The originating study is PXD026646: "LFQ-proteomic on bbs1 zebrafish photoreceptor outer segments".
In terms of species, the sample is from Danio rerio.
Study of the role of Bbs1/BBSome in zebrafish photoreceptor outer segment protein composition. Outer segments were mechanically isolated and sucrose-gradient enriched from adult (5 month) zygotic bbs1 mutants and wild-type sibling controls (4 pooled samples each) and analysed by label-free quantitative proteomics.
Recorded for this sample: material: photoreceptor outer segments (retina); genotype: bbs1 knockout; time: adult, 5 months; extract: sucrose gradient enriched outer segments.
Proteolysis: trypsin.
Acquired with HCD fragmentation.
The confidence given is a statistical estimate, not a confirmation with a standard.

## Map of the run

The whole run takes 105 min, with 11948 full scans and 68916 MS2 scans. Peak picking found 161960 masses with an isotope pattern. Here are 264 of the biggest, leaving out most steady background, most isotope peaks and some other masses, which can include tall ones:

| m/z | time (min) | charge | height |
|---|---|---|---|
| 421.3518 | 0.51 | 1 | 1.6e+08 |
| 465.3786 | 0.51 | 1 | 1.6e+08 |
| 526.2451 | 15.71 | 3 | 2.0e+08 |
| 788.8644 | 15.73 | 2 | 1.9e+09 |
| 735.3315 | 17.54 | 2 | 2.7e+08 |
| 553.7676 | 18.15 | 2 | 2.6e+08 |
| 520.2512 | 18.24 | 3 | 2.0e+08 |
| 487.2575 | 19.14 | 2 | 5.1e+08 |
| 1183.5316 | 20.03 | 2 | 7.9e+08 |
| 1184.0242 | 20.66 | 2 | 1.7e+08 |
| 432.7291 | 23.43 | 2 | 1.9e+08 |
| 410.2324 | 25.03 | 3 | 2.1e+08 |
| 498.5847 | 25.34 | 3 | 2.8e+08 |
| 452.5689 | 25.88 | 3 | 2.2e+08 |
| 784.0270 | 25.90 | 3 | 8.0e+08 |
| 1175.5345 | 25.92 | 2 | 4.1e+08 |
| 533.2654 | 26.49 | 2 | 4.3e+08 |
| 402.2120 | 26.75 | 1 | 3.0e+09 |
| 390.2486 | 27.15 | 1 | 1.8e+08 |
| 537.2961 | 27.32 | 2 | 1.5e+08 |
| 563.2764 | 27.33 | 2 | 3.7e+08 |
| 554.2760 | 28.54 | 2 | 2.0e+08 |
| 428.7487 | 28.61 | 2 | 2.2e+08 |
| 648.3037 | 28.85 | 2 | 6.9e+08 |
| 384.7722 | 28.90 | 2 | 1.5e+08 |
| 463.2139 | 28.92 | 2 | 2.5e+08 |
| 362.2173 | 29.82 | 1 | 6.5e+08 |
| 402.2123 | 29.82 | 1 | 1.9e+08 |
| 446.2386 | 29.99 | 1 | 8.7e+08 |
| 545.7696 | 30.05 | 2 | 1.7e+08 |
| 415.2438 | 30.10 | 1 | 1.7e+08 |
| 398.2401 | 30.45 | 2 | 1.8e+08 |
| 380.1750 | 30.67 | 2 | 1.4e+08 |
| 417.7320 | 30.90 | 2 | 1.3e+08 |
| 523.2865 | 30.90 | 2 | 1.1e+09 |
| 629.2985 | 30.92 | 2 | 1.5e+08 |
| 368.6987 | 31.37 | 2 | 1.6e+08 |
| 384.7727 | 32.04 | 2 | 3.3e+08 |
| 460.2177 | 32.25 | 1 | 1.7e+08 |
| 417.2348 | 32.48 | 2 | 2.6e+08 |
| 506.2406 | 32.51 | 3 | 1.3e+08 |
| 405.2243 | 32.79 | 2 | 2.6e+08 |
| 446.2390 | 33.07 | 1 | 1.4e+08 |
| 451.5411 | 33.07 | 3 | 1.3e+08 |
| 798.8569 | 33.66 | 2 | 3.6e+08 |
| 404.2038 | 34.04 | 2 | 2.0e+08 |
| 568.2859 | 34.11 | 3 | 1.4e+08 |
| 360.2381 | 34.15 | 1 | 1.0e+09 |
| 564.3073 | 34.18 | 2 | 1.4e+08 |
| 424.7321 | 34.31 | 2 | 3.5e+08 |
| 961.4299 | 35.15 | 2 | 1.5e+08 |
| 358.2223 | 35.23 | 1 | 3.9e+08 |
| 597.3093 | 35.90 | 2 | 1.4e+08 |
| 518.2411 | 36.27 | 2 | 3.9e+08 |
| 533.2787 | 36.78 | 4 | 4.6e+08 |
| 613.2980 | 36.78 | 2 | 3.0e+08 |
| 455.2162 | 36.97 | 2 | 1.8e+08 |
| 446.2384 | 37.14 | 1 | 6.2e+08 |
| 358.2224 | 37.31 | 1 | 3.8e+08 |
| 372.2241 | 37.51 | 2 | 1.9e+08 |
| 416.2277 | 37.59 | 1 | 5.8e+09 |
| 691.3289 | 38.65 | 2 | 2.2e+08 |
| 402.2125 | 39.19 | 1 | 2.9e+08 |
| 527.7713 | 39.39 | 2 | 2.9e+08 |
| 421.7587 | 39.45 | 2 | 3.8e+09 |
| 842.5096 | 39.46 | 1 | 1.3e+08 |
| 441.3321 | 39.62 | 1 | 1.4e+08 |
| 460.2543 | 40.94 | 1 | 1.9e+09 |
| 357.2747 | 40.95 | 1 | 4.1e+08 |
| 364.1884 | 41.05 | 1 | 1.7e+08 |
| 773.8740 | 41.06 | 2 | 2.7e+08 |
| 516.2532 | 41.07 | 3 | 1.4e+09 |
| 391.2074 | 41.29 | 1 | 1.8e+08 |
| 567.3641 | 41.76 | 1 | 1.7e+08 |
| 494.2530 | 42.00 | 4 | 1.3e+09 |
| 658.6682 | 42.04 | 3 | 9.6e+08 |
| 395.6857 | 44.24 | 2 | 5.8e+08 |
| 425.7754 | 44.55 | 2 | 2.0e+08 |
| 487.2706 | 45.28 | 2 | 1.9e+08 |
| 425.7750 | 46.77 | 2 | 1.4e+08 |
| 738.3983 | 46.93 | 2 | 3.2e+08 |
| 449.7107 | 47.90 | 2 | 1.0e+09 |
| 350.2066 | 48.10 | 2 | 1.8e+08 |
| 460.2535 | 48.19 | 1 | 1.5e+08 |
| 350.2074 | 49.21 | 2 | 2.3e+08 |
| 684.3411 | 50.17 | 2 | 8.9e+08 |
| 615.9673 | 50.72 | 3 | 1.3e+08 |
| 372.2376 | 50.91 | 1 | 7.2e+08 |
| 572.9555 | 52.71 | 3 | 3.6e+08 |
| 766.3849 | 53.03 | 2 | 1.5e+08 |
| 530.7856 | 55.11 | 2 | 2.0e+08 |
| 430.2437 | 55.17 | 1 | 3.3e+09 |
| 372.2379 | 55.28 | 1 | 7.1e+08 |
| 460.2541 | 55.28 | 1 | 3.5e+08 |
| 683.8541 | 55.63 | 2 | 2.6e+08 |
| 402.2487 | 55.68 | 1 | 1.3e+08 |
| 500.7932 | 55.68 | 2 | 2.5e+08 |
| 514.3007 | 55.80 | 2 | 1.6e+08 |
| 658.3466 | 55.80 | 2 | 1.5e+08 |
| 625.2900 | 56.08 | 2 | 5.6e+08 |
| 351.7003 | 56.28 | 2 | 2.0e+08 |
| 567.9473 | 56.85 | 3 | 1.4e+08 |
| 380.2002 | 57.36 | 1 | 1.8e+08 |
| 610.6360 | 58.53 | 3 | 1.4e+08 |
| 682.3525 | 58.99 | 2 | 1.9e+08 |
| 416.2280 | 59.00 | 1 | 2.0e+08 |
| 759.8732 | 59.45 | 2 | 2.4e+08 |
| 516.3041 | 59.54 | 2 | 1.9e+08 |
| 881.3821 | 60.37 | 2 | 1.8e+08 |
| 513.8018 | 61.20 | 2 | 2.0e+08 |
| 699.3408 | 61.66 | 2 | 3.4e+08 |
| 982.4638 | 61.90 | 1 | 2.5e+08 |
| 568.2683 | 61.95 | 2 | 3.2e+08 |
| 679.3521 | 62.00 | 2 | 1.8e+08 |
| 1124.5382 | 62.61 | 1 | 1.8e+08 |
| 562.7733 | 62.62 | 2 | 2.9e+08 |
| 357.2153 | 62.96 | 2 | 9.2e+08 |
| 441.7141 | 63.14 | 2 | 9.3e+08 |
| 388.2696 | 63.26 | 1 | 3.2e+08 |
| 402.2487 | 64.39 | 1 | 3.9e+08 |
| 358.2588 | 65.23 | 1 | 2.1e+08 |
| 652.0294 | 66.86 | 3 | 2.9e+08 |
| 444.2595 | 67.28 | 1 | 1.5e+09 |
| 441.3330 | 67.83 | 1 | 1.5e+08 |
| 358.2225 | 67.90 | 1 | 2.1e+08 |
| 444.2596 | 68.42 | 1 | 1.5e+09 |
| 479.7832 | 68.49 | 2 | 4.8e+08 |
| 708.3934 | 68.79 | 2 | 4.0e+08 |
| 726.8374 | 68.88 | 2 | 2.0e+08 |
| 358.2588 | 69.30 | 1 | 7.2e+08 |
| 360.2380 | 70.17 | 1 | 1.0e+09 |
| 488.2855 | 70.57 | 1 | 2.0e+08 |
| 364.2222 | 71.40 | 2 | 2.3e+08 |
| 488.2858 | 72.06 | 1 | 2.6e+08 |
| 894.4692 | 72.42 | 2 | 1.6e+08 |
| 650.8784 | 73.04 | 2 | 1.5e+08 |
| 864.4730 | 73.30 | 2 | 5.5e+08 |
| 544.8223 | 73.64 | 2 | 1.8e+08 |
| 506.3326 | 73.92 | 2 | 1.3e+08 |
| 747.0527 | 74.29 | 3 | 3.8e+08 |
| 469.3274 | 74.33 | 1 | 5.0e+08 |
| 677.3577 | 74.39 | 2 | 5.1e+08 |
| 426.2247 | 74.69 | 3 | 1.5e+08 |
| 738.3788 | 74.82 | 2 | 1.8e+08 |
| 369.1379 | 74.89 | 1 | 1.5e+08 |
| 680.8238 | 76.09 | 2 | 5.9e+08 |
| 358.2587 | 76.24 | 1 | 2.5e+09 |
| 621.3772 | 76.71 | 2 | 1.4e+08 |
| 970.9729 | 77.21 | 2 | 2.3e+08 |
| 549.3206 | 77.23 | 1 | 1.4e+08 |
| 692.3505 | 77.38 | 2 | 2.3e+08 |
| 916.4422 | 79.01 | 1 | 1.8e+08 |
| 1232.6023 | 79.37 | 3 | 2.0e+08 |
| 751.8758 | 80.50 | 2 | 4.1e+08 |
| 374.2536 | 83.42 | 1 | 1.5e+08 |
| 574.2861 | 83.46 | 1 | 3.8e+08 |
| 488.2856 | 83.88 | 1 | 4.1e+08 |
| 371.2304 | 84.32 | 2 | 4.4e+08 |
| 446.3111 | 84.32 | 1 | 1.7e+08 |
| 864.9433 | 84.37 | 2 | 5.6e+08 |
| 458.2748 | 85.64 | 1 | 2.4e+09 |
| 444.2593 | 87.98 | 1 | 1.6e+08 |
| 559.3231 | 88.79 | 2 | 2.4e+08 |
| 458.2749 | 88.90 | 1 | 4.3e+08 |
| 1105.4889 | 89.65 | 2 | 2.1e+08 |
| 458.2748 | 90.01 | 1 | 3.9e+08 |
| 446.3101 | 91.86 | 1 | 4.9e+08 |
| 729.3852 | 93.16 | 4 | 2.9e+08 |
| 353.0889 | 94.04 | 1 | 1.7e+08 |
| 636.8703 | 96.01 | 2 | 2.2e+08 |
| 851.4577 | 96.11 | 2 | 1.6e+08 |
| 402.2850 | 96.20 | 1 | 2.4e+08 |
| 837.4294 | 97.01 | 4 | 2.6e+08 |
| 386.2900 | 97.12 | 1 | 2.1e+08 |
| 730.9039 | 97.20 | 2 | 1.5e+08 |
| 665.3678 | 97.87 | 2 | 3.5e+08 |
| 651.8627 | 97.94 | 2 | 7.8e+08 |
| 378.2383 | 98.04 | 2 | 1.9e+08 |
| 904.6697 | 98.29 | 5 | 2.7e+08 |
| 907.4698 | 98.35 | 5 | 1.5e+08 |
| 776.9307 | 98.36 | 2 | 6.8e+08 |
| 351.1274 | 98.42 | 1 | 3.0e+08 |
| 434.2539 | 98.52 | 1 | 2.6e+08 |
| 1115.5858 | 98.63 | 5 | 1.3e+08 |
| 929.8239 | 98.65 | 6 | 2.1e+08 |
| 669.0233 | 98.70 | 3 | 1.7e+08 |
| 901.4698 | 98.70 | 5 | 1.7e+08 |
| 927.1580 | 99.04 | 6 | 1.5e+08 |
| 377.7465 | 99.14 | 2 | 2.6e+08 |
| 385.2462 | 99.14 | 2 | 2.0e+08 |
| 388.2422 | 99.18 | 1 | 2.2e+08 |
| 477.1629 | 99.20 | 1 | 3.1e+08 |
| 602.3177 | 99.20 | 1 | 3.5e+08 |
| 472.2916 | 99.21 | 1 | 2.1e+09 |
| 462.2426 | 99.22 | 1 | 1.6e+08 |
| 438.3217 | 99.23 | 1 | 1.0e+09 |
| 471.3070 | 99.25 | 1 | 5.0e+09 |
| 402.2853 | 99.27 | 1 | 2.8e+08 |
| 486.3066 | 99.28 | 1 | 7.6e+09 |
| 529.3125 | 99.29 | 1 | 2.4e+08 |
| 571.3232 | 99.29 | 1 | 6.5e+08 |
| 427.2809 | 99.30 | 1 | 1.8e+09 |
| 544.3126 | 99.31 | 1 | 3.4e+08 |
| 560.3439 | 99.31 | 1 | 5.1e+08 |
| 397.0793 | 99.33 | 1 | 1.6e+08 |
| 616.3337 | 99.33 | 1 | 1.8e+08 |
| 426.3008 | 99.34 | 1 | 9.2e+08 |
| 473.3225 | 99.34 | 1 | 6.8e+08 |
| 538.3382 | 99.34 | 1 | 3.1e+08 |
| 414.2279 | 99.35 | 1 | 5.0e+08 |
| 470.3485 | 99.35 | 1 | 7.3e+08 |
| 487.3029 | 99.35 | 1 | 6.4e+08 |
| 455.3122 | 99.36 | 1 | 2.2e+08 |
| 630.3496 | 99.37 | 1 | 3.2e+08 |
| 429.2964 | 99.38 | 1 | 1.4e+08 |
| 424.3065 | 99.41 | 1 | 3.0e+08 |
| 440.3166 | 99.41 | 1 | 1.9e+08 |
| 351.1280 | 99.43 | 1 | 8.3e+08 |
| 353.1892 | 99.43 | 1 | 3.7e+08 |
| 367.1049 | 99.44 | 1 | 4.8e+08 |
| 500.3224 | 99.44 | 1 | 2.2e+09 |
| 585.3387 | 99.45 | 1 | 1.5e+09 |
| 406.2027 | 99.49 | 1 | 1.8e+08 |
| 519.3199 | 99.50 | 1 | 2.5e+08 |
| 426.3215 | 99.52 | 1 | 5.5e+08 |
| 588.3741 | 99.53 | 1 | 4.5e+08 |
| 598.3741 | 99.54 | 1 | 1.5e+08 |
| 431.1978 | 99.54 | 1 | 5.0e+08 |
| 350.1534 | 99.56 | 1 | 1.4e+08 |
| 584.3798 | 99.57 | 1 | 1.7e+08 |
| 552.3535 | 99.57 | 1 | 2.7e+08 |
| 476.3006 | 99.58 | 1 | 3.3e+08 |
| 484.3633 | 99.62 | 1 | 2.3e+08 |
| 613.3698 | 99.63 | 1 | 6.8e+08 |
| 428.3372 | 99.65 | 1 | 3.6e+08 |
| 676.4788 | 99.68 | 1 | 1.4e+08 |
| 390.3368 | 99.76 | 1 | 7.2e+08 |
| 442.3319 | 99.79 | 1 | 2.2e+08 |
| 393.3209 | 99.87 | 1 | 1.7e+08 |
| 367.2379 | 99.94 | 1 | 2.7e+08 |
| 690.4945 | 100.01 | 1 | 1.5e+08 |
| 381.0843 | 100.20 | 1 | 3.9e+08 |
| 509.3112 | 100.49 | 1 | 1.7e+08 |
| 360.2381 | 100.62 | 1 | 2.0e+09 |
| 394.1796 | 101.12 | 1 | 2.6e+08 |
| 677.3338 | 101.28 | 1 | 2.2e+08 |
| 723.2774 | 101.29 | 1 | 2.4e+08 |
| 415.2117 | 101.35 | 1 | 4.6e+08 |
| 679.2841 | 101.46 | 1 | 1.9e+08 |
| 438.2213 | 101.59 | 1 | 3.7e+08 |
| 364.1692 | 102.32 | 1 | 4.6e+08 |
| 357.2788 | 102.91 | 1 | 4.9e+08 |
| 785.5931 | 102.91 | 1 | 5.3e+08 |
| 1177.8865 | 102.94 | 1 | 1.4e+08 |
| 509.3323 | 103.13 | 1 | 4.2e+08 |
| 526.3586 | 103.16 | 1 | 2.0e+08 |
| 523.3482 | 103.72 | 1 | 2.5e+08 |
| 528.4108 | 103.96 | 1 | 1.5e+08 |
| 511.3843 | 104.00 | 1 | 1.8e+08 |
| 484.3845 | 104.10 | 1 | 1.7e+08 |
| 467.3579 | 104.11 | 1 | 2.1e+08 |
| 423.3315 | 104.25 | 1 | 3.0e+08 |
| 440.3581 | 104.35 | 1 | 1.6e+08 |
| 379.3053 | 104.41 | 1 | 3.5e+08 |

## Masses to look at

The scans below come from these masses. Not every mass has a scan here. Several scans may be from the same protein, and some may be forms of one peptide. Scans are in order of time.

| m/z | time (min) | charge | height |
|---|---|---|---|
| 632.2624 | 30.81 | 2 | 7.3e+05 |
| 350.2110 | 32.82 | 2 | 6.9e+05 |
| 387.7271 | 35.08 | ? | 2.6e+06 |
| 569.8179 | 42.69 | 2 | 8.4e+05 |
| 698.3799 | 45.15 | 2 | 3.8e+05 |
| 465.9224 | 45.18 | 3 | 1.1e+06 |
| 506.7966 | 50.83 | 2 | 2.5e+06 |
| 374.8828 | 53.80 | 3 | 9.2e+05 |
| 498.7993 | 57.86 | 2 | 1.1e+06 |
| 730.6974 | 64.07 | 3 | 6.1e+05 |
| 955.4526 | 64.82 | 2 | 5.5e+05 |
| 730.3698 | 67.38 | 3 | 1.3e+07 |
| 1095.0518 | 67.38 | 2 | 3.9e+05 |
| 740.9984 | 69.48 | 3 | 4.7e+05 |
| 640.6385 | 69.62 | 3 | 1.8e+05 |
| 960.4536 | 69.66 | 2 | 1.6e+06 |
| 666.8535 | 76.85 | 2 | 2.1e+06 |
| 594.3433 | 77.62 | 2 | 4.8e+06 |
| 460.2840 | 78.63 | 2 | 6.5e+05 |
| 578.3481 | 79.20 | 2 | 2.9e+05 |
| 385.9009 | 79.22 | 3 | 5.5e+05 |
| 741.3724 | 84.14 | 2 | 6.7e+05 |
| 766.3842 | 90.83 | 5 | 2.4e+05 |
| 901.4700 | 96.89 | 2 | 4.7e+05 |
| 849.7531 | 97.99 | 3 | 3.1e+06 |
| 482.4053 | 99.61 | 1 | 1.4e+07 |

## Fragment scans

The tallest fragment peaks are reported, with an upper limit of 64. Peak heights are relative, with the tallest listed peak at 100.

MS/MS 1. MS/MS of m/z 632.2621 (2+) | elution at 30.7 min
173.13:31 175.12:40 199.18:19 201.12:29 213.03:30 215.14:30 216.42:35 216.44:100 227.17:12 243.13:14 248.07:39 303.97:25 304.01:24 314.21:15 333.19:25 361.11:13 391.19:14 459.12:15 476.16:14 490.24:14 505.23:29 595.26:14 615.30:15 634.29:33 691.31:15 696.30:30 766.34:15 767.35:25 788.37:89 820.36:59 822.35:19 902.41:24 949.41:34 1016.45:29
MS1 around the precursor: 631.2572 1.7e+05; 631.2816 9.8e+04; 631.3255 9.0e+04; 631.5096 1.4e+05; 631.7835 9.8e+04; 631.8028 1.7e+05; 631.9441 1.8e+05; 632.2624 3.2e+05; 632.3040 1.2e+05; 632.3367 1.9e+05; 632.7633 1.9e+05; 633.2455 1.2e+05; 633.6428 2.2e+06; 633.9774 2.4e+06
Likeliest peptide: SC[Carbamidomethyl]NNPWNTDR
Match probability: 99%
Protein: Transporter (slc6a1a, F1QUY7)
Assignments:
175.12,y1
248.07,b2
391.19,y3
459.12,b4-NH3
476.16,b4
505.23,y4
691.31,y5
788.37,y6
902.41,y7
1016.45,y8

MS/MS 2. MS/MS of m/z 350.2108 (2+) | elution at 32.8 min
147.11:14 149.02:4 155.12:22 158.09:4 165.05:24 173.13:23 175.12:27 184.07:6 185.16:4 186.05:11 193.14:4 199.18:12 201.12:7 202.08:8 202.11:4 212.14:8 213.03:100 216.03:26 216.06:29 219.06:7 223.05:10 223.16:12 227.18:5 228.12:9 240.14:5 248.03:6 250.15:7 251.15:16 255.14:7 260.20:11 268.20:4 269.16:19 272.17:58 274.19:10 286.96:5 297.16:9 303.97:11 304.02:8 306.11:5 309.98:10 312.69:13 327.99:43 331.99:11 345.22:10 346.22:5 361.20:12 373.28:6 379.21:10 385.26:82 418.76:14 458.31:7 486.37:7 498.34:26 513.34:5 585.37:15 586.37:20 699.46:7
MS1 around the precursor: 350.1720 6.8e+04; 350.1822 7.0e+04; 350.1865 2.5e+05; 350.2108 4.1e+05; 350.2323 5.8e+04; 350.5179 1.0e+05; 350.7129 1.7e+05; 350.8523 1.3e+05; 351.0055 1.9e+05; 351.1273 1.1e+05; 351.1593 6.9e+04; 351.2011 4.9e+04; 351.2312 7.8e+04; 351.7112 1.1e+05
Likeliest peptide: GGSIIPR
Match probability: 99%
Protein: Neutral alpha-glucosidase AB (ganabb, F1Q6Z9)
Assignments:
158.09,y1-NH3
175.12,y1
184.07,b3-H2O
202.08,b3
255.14,y2-NH3
272.17,y2
297.16,b4-H2O
312.69,y6-H2O 2+
385.26,y3
498.34,y4
585.37,y5

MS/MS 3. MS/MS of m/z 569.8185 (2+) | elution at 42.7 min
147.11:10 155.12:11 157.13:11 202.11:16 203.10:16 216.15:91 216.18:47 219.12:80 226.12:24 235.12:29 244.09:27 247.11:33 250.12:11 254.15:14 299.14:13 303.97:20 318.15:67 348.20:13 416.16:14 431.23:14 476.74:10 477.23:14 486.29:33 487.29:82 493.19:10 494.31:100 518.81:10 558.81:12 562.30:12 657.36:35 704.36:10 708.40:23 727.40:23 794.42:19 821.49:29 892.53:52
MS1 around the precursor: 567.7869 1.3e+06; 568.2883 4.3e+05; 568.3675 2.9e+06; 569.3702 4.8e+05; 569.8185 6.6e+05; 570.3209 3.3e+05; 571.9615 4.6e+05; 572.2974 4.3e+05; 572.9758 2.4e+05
Likeliest peptide: M[Oxidation]VAIVDPHIK
Match probability: 99%
Protein: Neutral alpha-glucosidase AB (ganabb, F1Q6Z9)
Assignments:
147.11,y1
219.12,a2
235.12,internal-PH
247.11,b2
254.15,b3-CH4SO
318.15,b3
348.20,internal-PHI
431.23,b4
487.29,y9-H2O 2+
494.31,y4
708.40,y6
821.49,y7
892.53,y8

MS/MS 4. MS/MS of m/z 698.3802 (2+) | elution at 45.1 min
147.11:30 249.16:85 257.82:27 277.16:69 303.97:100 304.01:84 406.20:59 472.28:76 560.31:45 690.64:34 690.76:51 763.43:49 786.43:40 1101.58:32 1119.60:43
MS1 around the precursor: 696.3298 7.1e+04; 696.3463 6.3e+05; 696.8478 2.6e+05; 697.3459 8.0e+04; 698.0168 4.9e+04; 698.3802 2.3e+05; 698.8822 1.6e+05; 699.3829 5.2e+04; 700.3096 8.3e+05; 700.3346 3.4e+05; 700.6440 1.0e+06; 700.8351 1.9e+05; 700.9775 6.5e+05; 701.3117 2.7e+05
Likeliest peptide: YLEVQYKPEVK
Match probability: 99%
Protein: Cell adhesion molecule 1 (cadm1b, B0F6R1)
Assignments:
147.11,y1
249.16,a2
277.16,b2
406.20,b3
472.28,y4
560.31,y9 2+
763.43,y6
1101.58,y9-H2O
1119.60,y9

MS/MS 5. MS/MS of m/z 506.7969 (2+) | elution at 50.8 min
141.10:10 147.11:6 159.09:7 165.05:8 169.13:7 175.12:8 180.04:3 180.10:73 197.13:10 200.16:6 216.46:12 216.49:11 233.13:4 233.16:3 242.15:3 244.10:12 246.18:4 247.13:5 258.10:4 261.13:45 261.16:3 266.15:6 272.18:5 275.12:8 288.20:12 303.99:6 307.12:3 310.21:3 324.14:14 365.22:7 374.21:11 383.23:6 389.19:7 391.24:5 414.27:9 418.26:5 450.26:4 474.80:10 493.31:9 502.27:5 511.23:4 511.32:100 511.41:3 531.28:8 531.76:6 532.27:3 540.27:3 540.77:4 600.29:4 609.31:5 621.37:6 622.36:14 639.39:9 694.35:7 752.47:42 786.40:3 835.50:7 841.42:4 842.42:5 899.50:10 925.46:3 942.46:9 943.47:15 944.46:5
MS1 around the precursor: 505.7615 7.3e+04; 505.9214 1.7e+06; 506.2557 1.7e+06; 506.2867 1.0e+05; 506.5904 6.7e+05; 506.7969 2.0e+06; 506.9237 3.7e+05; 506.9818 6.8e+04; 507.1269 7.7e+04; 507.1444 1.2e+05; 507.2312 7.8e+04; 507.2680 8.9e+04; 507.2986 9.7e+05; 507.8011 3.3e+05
Likeliest peptide: IM[Oxidation]LQPPAVK
Match probability: 99%
Protein: Transporter (slc6a1a, F1QUY7)
Assignments:
147.11,y1
197.13,b2-CH4SO
233.13,a2
242.15,internal-LQ
246.18,y2
261.13,b2
266.15,internal-PPA
310.21,b3-CH4SO
365.22,internal-PPAV
374.21,b3
389.19,internal-M[Oxidation]LQ
414.27,y4
418.26,y8-CH4SO 2+
450.26,y8 2+
474.80,precursor-CH4SO 2+
502.27,b4
511.32,y5
622.36,y6-NH3
639.39,y6
752.47,y7
835.50,y8-CH4SO
899.50,y8

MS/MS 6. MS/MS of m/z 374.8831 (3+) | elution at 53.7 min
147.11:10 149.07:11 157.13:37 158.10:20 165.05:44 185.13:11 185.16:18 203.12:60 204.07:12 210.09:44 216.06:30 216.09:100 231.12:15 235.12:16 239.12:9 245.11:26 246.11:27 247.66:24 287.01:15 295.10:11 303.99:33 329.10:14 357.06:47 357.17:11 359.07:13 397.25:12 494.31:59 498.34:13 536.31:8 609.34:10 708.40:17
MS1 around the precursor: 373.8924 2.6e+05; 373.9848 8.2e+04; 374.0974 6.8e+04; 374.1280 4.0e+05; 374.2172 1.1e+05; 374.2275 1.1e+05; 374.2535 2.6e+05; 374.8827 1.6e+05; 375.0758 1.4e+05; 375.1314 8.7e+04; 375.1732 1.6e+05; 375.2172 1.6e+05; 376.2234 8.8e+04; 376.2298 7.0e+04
Against scan 3, this peptide measures about 15.99 Da lighter. Shared peaks include scan 3's y1, y4 and y6. Shifted by that mass: that scan's b2 to 231.12.
Likeliest peptide: MVAIVDPHIK
Match probability: 99%
Protein: Neutral alpha-glucosidase AB (ganabb, F1Q6Z9)
Assignments:
147.11,y1
203.12,a2
231.12,b2
247.66,y4 2+
397.25,y3
494.31,y4
609.34,y5
708.40,y6

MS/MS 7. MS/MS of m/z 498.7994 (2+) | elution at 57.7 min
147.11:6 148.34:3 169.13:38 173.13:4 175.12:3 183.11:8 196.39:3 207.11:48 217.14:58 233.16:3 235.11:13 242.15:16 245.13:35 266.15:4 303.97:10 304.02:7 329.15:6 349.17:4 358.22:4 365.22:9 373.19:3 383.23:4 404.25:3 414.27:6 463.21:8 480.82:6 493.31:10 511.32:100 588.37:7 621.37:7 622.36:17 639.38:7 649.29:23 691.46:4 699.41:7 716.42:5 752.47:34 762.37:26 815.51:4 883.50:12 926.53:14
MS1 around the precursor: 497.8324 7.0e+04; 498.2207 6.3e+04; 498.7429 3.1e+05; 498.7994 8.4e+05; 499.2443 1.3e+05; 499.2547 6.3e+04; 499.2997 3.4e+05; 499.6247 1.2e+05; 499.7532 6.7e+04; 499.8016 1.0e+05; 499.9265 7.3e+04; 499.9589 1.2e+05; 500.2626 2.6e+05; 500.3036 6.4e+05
Against scan 5, this peptide measures about 16.00 Da lighter. The peaks in common include scan 5's y1, y4, y5, y6 and y7. Shifted by that mass: that scan's b2 to 245.13, b3 to 358.22, y8 to 883.50.
Likeliest peptide: IMLQPPAVK
Match probability: 99%
Protein: Transporter (slc6a1a, F1QUY7)
Assignments:
147.11,y1
217.14,a2
242.15,internal-LQ
245.13,b2
266.15,internal-PPA
358.22,b3
365.22,internal-PPAV
373.19,internal-MLQ
414.27,y4
511.32,y5
622.36,y6-NH3
639.38,y6
752.47,y7
883.50,y8

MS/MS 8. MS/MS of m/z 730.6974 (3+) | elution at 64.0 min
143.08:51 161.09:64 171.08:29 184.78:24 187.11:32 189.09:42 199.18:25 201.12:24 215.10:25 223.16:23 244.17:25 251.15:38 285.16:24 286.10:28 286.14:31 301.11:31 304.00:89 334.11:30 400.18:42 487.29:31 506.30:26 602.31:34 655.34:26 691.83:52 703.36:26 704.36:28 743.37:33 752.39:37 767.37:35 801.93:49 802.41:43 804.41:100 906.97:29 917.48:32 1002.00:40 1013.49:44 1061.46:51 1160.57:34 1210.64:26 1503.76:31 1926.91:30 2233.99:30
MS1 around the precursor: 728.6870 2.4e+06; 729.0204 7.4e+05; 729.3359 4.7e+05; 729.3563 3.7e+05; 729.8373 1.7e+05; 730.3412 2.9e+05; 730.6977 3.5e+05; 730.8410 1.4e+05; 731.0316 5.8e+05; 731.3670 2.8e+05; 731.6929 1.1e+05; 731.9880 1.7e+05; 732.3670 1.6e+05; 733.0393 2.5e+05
Likeliest peptide: STDGQVVTELNEITTN[Deamidated]DKPK
Match probability: 90%
Protein: Transporter (slc6a1a, F1QUY7)
Assignments:
161.09,a2
171.08,b2-H2O
189.09,b2
201.12,internal-VT
244.17,y2
285.16,internal-GQV
286.10,b3-H2O
301.11,internal-DGQ
400.18,internal-DGQV
487.29,y4
602.31,y5
703.36,y6
743.37,y13-H2O 2+
752.39,y13 2+
804.41,y7
906.97,y16-NH3 2+
917.48,y8
1013.49,b10-NH3
1160.57,y10
1503.76,y13

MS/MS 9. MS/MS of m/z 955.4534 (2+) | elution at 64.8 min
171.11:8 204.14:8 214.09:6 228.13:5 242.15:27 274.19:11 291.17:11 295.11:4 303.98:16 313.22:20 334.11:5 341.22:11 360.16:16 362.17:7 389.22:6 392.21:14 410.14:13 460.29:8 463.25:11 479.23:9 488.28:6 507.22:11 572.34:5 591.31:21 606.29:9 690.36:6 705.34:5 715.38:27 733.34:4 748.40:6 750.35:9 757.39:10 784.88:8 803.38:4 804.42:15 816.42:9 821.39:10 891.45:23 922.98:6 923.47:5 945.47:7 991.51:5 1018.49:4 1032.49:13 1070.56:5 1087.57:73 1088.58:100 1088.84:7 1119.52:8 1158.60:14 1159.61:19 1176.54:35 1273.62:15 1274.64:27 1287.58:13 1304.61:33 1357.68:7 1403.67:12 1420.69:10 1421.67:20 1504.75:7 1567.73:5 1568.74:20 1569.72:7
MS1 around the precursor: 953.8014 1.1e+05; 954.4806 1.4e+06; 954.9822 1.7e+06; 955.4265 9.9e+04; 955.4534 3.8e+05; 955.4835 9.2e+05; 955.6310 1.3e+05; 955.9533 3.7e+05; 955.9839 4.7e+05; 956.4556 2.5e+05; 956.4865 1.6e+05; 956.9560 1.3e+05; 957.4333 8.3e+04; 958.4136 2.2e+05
Likeliest peptide: MLDFVQGSSETPQTDVR
Match probability: 99%
Protein: Neutral alpha-glucosidase AB (ganabb, F1Q6Z9)
Assignments:
274.19,y2
360.16,b3
362.17,internal-DFV
389.22,y3
479.23,a4
507.22,b4
606.29,b5
715.38,y6
816.42,y7
945.47,y8
1032.49,y9
1119.52,y10
1176.54,y11
1287.58,y12-NH3
1304.61,y12
1403.67,y13

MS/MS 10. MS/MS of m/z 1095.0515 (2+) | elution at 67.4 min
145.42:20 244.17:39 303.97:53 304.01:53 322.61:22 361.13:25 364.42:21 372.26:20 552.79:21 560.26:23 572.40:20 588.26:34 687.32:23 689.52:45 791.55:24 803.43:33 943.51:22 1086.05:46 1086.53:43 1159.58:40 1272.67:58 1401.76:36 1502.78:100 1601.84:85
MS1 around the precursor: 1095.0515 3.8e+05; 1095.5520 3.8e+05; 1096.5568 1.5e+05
Relative to scan 8, the neutral mass is about 0.98 Da lighter. Recurring here: that scan's y2. Shifted by that mass: scan 8's y7 to 803.43, y10 to 1159.58, y13 to 1502.78.
Likeliest peptide: STDGQVVTELNEITTNDKPK
Match probability: 90%
Protein: Transporter (slc6a1a, F1QUY7)
Assignments:
244.17,y2
361.13,b4
372.26,y3
588.26,b6
687.32,b7
803.43,y7
943.51,y17 2+
1086.05,precursor-H2O 2+
1086.53,precursor-NH3 2+
1159.58,y10
1272.67,y11
1502.78,y13
1601.84,y14

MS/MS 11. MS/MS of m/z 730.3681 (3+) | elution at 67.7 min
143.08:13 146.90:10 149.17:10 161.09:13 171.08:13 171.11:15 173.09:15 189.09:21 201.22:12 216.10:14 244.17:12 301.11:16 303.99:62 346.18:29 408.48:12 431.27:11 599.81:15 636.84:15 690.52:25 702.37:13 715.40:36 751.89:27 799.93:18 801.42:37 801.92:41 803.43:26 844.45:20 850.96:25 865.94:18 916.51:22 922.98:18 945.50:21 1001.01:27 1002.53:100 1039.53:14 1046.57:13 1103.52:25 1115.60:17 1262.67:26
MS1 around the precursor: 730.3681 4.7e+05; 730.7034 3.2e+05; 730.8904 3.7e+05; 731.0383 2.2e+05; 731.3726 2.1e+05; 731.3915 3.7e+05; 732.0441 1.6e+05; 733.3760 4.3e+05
Relative to scan 8, the neutral mass is about 0.99 Da lighter. Recurring here: that scan's b2 and y2. Moved by the same mass, divided by the ion's charge: scan 8's y6 to 702.37, y7 to 803.43, y8 to 916.51, y13 2+ to 751.89.
Likeliest peptide: STDGQVVTELNEITTNDKPK
Match probability: 90%
Protein: Transporter (slc6a1a, F1QUY7)
Assignments:
161.09,a2
171.08,b2-H2O
189.09,b2
244.17,y2
301.11,internal-DGQ
636.84,y11 2+
702.37,y6
751.89,y13 2+
801.42,y14 2+
801.92,y14 2+ iso1
803.43,y7
850.96,y15 2+
916.51,y8
1001.01,y18 2+

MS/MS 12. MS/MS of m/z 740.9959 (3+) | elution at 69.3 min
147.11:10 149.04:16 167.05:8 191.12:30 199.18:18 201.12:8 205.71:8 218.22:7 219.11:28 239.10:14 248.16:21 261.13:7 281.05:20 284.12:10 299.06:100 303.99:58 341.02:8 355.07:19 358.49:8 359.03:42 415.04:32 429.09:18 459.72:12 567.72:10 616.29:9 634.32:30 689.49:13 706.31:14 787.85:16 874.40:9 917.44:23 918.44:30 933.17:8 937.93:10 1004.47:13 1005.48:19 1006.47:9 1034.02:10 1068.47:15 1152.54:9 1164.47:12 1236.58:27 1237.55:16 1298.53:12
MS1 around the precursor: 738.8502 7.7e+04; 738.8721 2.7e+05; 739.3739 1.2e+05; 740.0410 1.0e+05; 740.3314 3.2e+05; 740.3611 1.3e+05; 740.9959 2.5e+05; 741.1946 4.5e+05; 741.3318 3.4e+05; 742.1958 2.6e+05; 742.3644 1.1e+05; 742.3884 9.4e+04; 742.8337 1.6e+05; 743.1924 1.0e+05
Likeliest peptide: FAEGELYIDDGHSFNYDTK
Match probability: 90%
Protein: Neutral alpha-glucosidase AB (ganabb, F1Q6Z9)
Assignments:
147.11,y1
191.12,a2
219.11,b2
248.16,y2
706.31,y12 2+
787.85,y13 2+
874.40,y7
1068.47,y9
1298.53,y11

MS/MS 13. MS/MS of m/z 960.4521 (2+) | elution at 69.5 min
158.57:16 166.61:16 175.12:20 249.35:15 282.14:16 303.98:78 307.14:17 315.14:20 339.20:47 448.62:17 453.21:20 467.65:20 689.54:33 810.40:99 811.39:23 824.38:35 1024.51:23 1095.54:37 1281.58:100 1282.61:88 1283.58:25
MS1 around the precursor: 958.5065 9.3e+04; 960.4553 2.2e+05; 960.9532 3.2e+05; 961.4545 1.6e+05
Likeliest peptide: GDQPLQGEATVEELYDR
Match probability: 90%
Protein: Cell adhesion molecule 1 (cadm1b, B0F6R1)
Assignments:
175.12,y1
339.20,internal-QPL
453.21,y3
810.40,y14 2+
824.38,y6
1024.51,y8
1095.54,y9
1281.58,y11

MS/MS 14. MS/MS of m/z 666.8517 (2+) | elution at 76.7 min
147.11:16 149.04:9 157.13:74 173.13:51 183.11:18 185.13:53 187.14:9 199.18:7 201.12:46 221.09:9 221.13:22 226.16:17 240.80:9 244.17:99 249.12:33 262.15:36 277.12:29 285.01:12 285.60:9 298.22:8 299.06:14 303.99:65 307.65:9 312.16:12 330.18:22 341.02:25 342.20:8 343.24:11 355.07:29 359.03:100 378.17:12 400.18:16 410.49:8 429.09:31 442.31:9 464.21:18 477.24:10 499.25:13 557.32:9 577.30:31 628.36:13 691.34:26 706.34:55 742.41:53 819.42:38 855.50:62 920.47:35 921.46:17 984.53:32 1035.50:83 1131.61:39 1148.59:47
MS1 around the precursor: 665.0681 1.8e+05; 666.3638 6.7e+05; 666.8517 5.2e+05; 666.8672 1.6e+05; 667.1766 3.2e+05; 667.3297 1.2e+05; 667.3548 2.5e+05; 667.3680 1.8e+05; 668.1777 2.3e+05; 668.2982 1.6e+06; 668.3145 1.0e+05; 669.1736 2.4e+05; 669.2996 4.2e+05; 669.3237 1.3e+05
Likeliest peptide: ALLDTLELSDSR
Match probability: 99%
Protein: Neutral alpha-glucosidase AB (ganabb, F1Q6Z9)
Assignments:
157.13,a2
185.13,b2
262.15,y2
298.22,b3
342.20,internal-LLD
464.21,y4
577.30,y5
706.34,y6
819.42,y7
920.47,y8
1035.50,y9
1148.59,y10

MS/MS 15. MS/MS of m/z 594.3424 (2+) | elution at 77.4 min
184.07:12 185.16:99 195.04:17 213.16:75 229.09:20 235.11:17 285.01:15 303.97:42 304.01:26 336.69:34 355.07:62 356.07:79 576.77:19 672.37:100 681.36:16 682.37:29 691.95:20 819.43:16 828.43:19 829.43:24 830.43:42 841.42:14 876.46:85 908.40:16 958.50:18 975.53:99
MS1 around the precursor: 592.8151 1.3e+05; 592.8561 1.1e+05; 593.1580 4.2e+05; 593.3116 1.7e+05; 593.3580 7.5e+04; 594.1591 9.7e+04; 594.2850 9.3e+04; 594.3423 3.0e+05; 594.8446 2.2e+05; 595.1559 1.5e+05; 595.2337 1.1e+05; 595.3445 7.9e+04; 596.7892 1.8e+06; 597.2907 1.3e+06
Likeliest peptide: IVVGFPEGLTR
Match probability: 90%
Protein: Cell adhesion molecule 1 (cadm1b, B0F6R1)
Assignments:
185.16,a2
213.16,b2
336.69,y6 2+
672.37,y6
819.43,y7
876.46,y8
958.50,y9-NH3
975.53,y9

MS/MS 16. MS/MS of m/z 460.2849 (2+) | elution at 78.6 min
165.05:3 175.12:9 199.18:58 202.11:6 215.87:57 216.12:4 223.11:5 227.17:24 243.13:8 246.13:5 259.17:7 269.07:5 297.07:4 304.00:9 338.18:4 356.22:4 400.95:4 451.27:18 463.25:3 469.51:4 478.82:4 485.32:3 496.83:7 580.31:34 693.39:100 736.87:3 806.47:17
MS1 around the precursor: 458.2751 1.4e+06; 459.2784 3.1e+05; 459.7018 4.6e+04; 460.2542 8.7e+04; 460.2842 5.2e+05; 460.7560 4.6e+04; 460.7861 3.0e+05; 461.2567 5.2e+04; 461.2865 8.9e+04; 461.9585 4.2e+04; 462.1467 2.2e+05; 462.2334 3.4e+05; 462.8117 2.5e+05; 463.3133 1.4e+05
Likeliest peptide: LLLELYR
Match probability: 99%
Protein: Neutral alpha-glucosidase AB (ganabb, F1Q6Z9)
Assignments:
175.12,y1
199.18,a2
227.17,b2
243.13,internal-LE
338.18,y2
356.22,internal-LLE
451.27,y3
580.31,y4
693.39,y5
806.47,y6

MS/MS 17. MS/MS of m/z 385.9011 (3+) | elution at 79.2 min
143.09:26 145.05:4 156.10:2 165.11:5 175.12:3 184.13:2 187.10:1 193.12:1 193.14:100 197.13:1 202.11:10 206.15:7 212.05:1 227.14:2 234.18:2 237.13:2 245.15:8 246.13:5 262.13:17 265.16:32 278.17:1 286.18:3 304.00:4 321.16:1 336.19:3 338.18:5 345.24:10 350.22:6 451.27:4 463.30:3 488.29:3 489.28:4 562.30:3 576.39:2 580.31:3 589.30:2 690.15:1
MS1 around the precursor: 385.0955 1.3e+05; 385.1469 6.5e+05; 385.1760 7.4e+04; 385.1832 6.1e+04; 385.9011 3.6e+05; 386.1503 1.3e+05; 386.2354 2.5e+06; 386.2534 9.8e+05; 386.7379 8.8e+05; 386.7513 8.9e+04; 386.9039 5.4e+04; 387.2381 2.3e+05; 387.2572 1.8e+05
Relative to scan 16, the neutral mass is about 236.13 Da heavier. The peaks in common include that scan's y1, y2, y3 and y4. Moved by the same mass: that scan's b2 to 463.30 (b4 here).
Likeliest peptide: VHLLLELYR
Match probability: 90%
Protein: Neutral alpha-glucosidase AB (ganabb, F1Q6Z9)
Assignments:
175.12,y1
237.13,b2
321.16,y2-NH3
338.18,y2
350.22,b3
451.27,y3
463.30,b4
562.30,y4-H2O
580.31,y4

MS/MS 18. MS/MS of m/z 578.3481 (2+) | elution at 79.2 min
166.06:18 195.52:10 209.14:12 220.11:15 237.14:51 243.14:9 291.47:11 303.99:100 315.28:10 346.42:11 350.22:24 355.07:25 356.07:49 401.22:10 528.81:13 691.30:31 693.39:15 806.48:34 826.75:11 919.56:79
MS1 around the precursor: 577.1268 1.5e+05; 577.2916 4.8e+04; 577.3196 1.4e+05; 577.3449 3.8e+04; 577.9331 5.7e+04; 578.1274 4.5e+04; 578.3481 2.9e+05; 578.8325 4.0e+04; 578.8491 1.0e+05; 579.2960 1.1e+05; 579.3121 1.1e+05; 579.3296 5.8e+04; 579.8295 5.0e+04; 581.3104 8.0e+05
Likeliest peptide: VHLLLELYR
Match probability: 99%
Protein: Neutral alpha-glucosidase AB (ganabb, F1Q6Z9)
Assignments:
209.14,a2
237.14,b2
350.22,b3
528.81,y8 2+
693.39,y5
806.48,y6
919.56,y7

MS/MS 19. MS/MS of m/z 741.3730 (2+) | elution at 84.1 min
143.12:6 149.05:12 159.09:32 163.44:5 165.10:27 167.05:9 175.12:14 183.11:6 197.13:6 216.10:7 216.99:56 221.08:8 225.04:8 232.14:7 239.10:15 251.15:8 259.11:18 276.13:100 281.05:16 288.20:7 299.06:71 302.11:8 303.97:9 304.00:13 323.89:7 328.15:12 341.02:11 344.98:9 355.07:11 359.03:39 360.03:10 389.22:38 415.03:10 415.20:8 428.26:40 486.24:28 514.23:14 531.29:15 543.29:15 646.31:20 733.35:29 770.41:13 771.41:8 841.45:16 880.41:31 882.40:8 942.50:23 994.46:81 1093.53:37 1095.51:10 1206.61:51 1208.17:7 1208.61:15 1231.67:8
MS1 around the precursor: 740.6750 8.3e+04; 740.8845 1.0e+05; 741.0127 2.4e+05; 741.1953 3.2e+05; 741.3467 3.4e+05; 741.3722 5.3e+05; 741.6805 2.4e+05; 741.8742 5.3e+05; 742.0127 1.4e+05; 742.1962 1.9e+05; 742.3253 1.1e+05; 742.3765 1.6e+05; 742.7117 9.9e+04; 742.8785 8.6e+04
Likeliest peptide: FQLVNFSDNELR
Match probability: 99%
Protein: a variant or close relative of Cell adhesion molecule 1 (cadm1b, B0F6R1)
Assignments:
175.12,y1
259.11,b2-NH3
276.13,b2
288.20,y2
389.22,b3
531.29,y4
646.31,y5
733.35,y6
880.41,y7
994.46,y8
1093.53,y9
1206.61,y10

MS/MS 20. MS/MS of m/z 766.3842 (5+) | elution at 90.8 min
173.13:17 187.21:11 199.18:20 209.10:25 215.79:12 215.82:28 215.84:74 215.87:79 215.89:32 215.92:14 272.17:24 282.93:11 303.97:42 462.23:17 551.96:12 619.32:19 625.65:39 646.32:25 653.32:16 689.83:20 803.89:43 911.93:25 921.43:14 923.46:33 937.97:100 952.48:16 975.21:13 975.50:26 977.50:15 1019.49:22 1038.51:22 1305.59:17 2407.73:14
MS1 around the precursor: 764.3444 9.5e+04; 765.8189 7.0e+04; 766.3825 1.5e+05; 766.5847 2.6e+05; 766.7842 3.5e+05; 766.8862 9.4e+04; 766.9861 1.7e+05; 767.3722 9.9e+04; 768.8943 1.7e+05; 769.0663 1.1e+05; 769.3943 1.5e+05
Likeliest peptide: AHADTKPN[Deamidated]GPTSISLDFSLPGVEHVYGIPEHADNLK
Match probability: 50%
Also possible: another sequence or form, 50%
Protein: Neutral alpha-glucosidase AB (ganabb, F1Q6Z9), if the peptide is right
Assignments:
209.10,b2
462.23,y8 2+
625.65,y17 3+
646.32,b13 2+
689.83,b14 2+
803.89,b16 2+
911.93,b18-H2O 2+
923.46,y8
937.97,y17 2+

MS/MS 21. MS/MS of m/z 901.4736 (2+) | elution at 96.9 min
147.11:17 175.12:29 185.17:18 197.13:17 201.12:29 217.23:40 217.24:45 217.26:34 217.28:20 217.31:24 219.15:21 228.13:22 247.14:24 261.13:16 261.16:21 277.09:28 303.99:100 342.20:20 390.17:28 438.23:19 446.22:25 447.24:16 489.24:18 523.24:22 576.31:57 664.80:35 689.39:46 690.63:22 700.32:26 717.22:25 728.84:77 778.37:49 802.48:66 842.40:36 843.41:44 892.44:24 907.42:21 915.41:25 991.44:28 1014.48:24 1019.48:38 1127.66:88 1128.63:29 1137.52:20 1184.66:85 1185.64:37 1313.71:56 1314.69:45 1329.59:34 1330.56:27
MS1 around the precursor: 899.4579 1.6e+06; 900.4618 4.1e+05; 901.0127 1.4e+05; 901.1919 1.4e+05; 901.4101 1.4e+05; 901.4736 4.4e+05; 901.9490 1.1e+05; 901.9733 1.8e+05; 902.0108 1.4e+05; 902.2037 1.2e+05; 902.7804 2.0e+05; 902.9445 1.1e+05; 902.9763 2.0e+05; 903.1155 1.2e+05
Likeliest peptide: LDIM[Oxidation]EGPEVLLSLNSR
Match probability: 99%
Protein: Neutral alpha-glucosidase AB (ganabb, F1Q6Z9)
Assignments:
175.12,y1
201.12,a2
342.20,b3
390.17,internal-IM[Oxidation]E
489.24,b4
576.31,y5
689.39,y6
802.48,y7
1184.66,y11
1313.71,y12

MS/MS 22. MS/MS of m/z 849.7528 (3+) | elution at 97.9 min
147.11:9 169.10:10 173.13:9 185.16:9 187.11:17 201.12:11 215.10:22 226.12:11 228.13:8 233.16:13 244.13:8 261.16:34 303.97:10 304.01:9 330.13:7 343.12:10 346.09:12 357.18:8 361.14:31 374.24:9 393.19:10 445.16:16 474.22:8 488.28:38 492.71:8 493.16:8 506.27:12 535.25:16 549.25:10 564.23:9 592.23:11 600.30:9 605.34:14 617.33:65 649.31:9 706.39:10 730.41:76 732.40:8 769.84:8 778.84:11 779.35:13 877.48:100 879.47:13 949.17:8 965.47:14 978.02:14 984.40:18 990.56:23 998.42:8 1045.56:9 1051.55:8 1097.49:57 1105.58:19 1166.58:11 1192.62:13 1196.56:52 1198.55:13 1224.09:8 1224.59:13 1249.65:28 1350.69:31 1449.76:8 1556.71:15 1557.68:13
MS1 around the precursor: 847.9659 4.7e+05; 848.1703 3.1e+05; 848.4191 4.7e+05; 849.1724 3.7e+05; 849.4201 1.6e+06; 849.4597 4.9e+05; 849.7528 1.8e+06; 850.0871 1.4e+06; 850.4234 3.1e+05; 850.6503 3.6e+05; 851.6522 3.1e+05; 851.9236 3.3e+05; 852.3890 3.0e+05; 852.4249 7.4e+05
Likeliest peptide: VDDDFPSHALVTGSDLFIENLNK isolated at M+1
Match probability: 99%
Protein: Cell adhesion molecule 1 (cadm1b, B0F6R1)
Assignments:
147.11,y1
173.13,internal-VT-CO
187.11,a2
201.12,internal-VT
215.10,b2
228.13,internal-NL
244.13,y2-NH3
261.16,y2
330.13,b3
346.09,internal-DDD
357.18,internal-IEN
361.14,internal-TGSD
374.24,y3
393.19,internal-PSHA
445.16,b4
488.28,y4
492.71,b9 2+
493.16,internal-DDDF
506.27,internal-PSHAL
549.25,b10 2+
564.23,a5
592.23,b5
600.30,y5-NH3
605.34,internal-PSHALV
617.33,y5
649.31,b12 2+
730.41,y6
769.84,b15-H2O 2+
778.84,b15 2+
877.48,y7
965.47,b18 2+
978.02,y18 2+
984.40,b9
990.56,y8
1051.55,y19 2+
1097.49,b10
1105.58,y9
1166.58,y21 2+
1192.62,y10
1196.56,b11
1224.09,y22 2+
1224.59,y22 2+ iso1
1249.65,y11
1350.69,y12
1449.76,y13

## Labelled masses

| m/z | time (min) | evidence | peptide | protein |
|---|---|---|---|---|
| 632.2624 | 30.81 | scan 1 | SC[Carbamidomethyl]NNPWNTDR | slc6a1a |
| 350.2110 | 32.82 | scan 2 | GGSIIPR | ganabb |
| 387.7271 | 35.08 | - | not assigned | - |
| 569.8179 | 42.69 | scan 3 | M[Oxidation]VAIVDPHIK | ganabb |
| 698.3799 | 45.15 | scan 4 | YLEVQYKPEVK | cadm1b |
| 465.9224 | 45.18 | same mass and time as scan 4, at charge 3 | YLEVQYKPEVK | cadm1b |
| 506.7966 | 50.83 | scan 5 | IM[Oxidation]LQPPAVK | slc6a1a |
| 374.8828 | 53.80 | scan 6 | MVAIVDPHIK | ganabb |
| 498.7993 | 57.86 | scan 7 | IMLQPPAVK | slc6a1a |
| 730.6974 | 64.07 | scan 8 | STDGQVVTELNEITTN[Deamidated]DKPK | slc6a1a |
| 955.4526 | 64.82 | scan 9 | MLDFVQGSSETPQTDVR | ganabb |
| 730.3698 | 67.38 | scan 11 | STDGQVVTELNEITTNDKPK | slc6a1a |
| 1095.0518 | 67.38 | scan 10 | STDGQVVTELNEITTNDKPK | slc6a1a |
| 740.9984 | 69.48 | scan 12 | FAEGELYIDDGHSFNYDTK | ganabb |
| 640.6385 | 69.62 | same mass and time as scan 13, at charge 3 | GDQPLQGEATVEELYDR | cadm1b |
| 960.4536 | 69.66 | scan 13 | GDQPLQGEATVEELYDR | cadm1b |
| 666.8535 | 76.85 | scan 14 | ALLDTLELSDSR | ganabb |
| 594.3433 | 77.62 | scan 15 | IVVGFPEGLTR | cadm1b |
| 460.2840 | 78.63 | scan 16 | LLLELYR | ganabb |
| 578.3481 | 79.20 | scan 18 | VHLLLELYR | ganabb |
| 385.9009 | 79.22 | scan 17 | VHLLLELYR | ganabb |
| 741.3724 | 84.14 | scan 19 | FQLVNFSDNELR | a variant or close relative of cadm1b |
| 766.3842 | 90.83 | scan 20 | AHADTKPN[Deamidated]GPTSISLDFSLPGVEHVYGIPEHADNLK (uncertain) | ganabb, if the peptide is right |
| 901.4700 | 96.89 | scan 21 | LDIM[Oxidation]EGPEVLLSLNSR | ganabb |
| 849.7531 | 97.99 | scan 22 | VDDDFPSHALVTGSDLFIENLNK isolated at M+1 | cadm1b |
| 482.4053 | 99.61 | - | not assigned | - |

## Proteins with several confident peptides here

- Scans 1, 5, 7, 8, 10 and 11: 3 peptides of Transporter (slc6a1a, F1QUY7). These scans cover residues 8-27, 162-171 and 568-576 of its 679 residues.
- Scans 2, 3, 6, 9, 12, 14, 16, 17, 18 and 21: 8 peptides of Neutral alpha-glucosidase AB (ganabb, F1Q6Z9). These scans cover residues 56-67, 79-87, 152-167, 331-347, 456-465, 798-804 and 831-849 of its 941 residues. Scan 20 may belong here too.
- Scans 4, 13, 15, 19 and 22: 5 peptides of Cell adhesion molecule 1 (cadm1b, B0F6R1) or of its close relatives.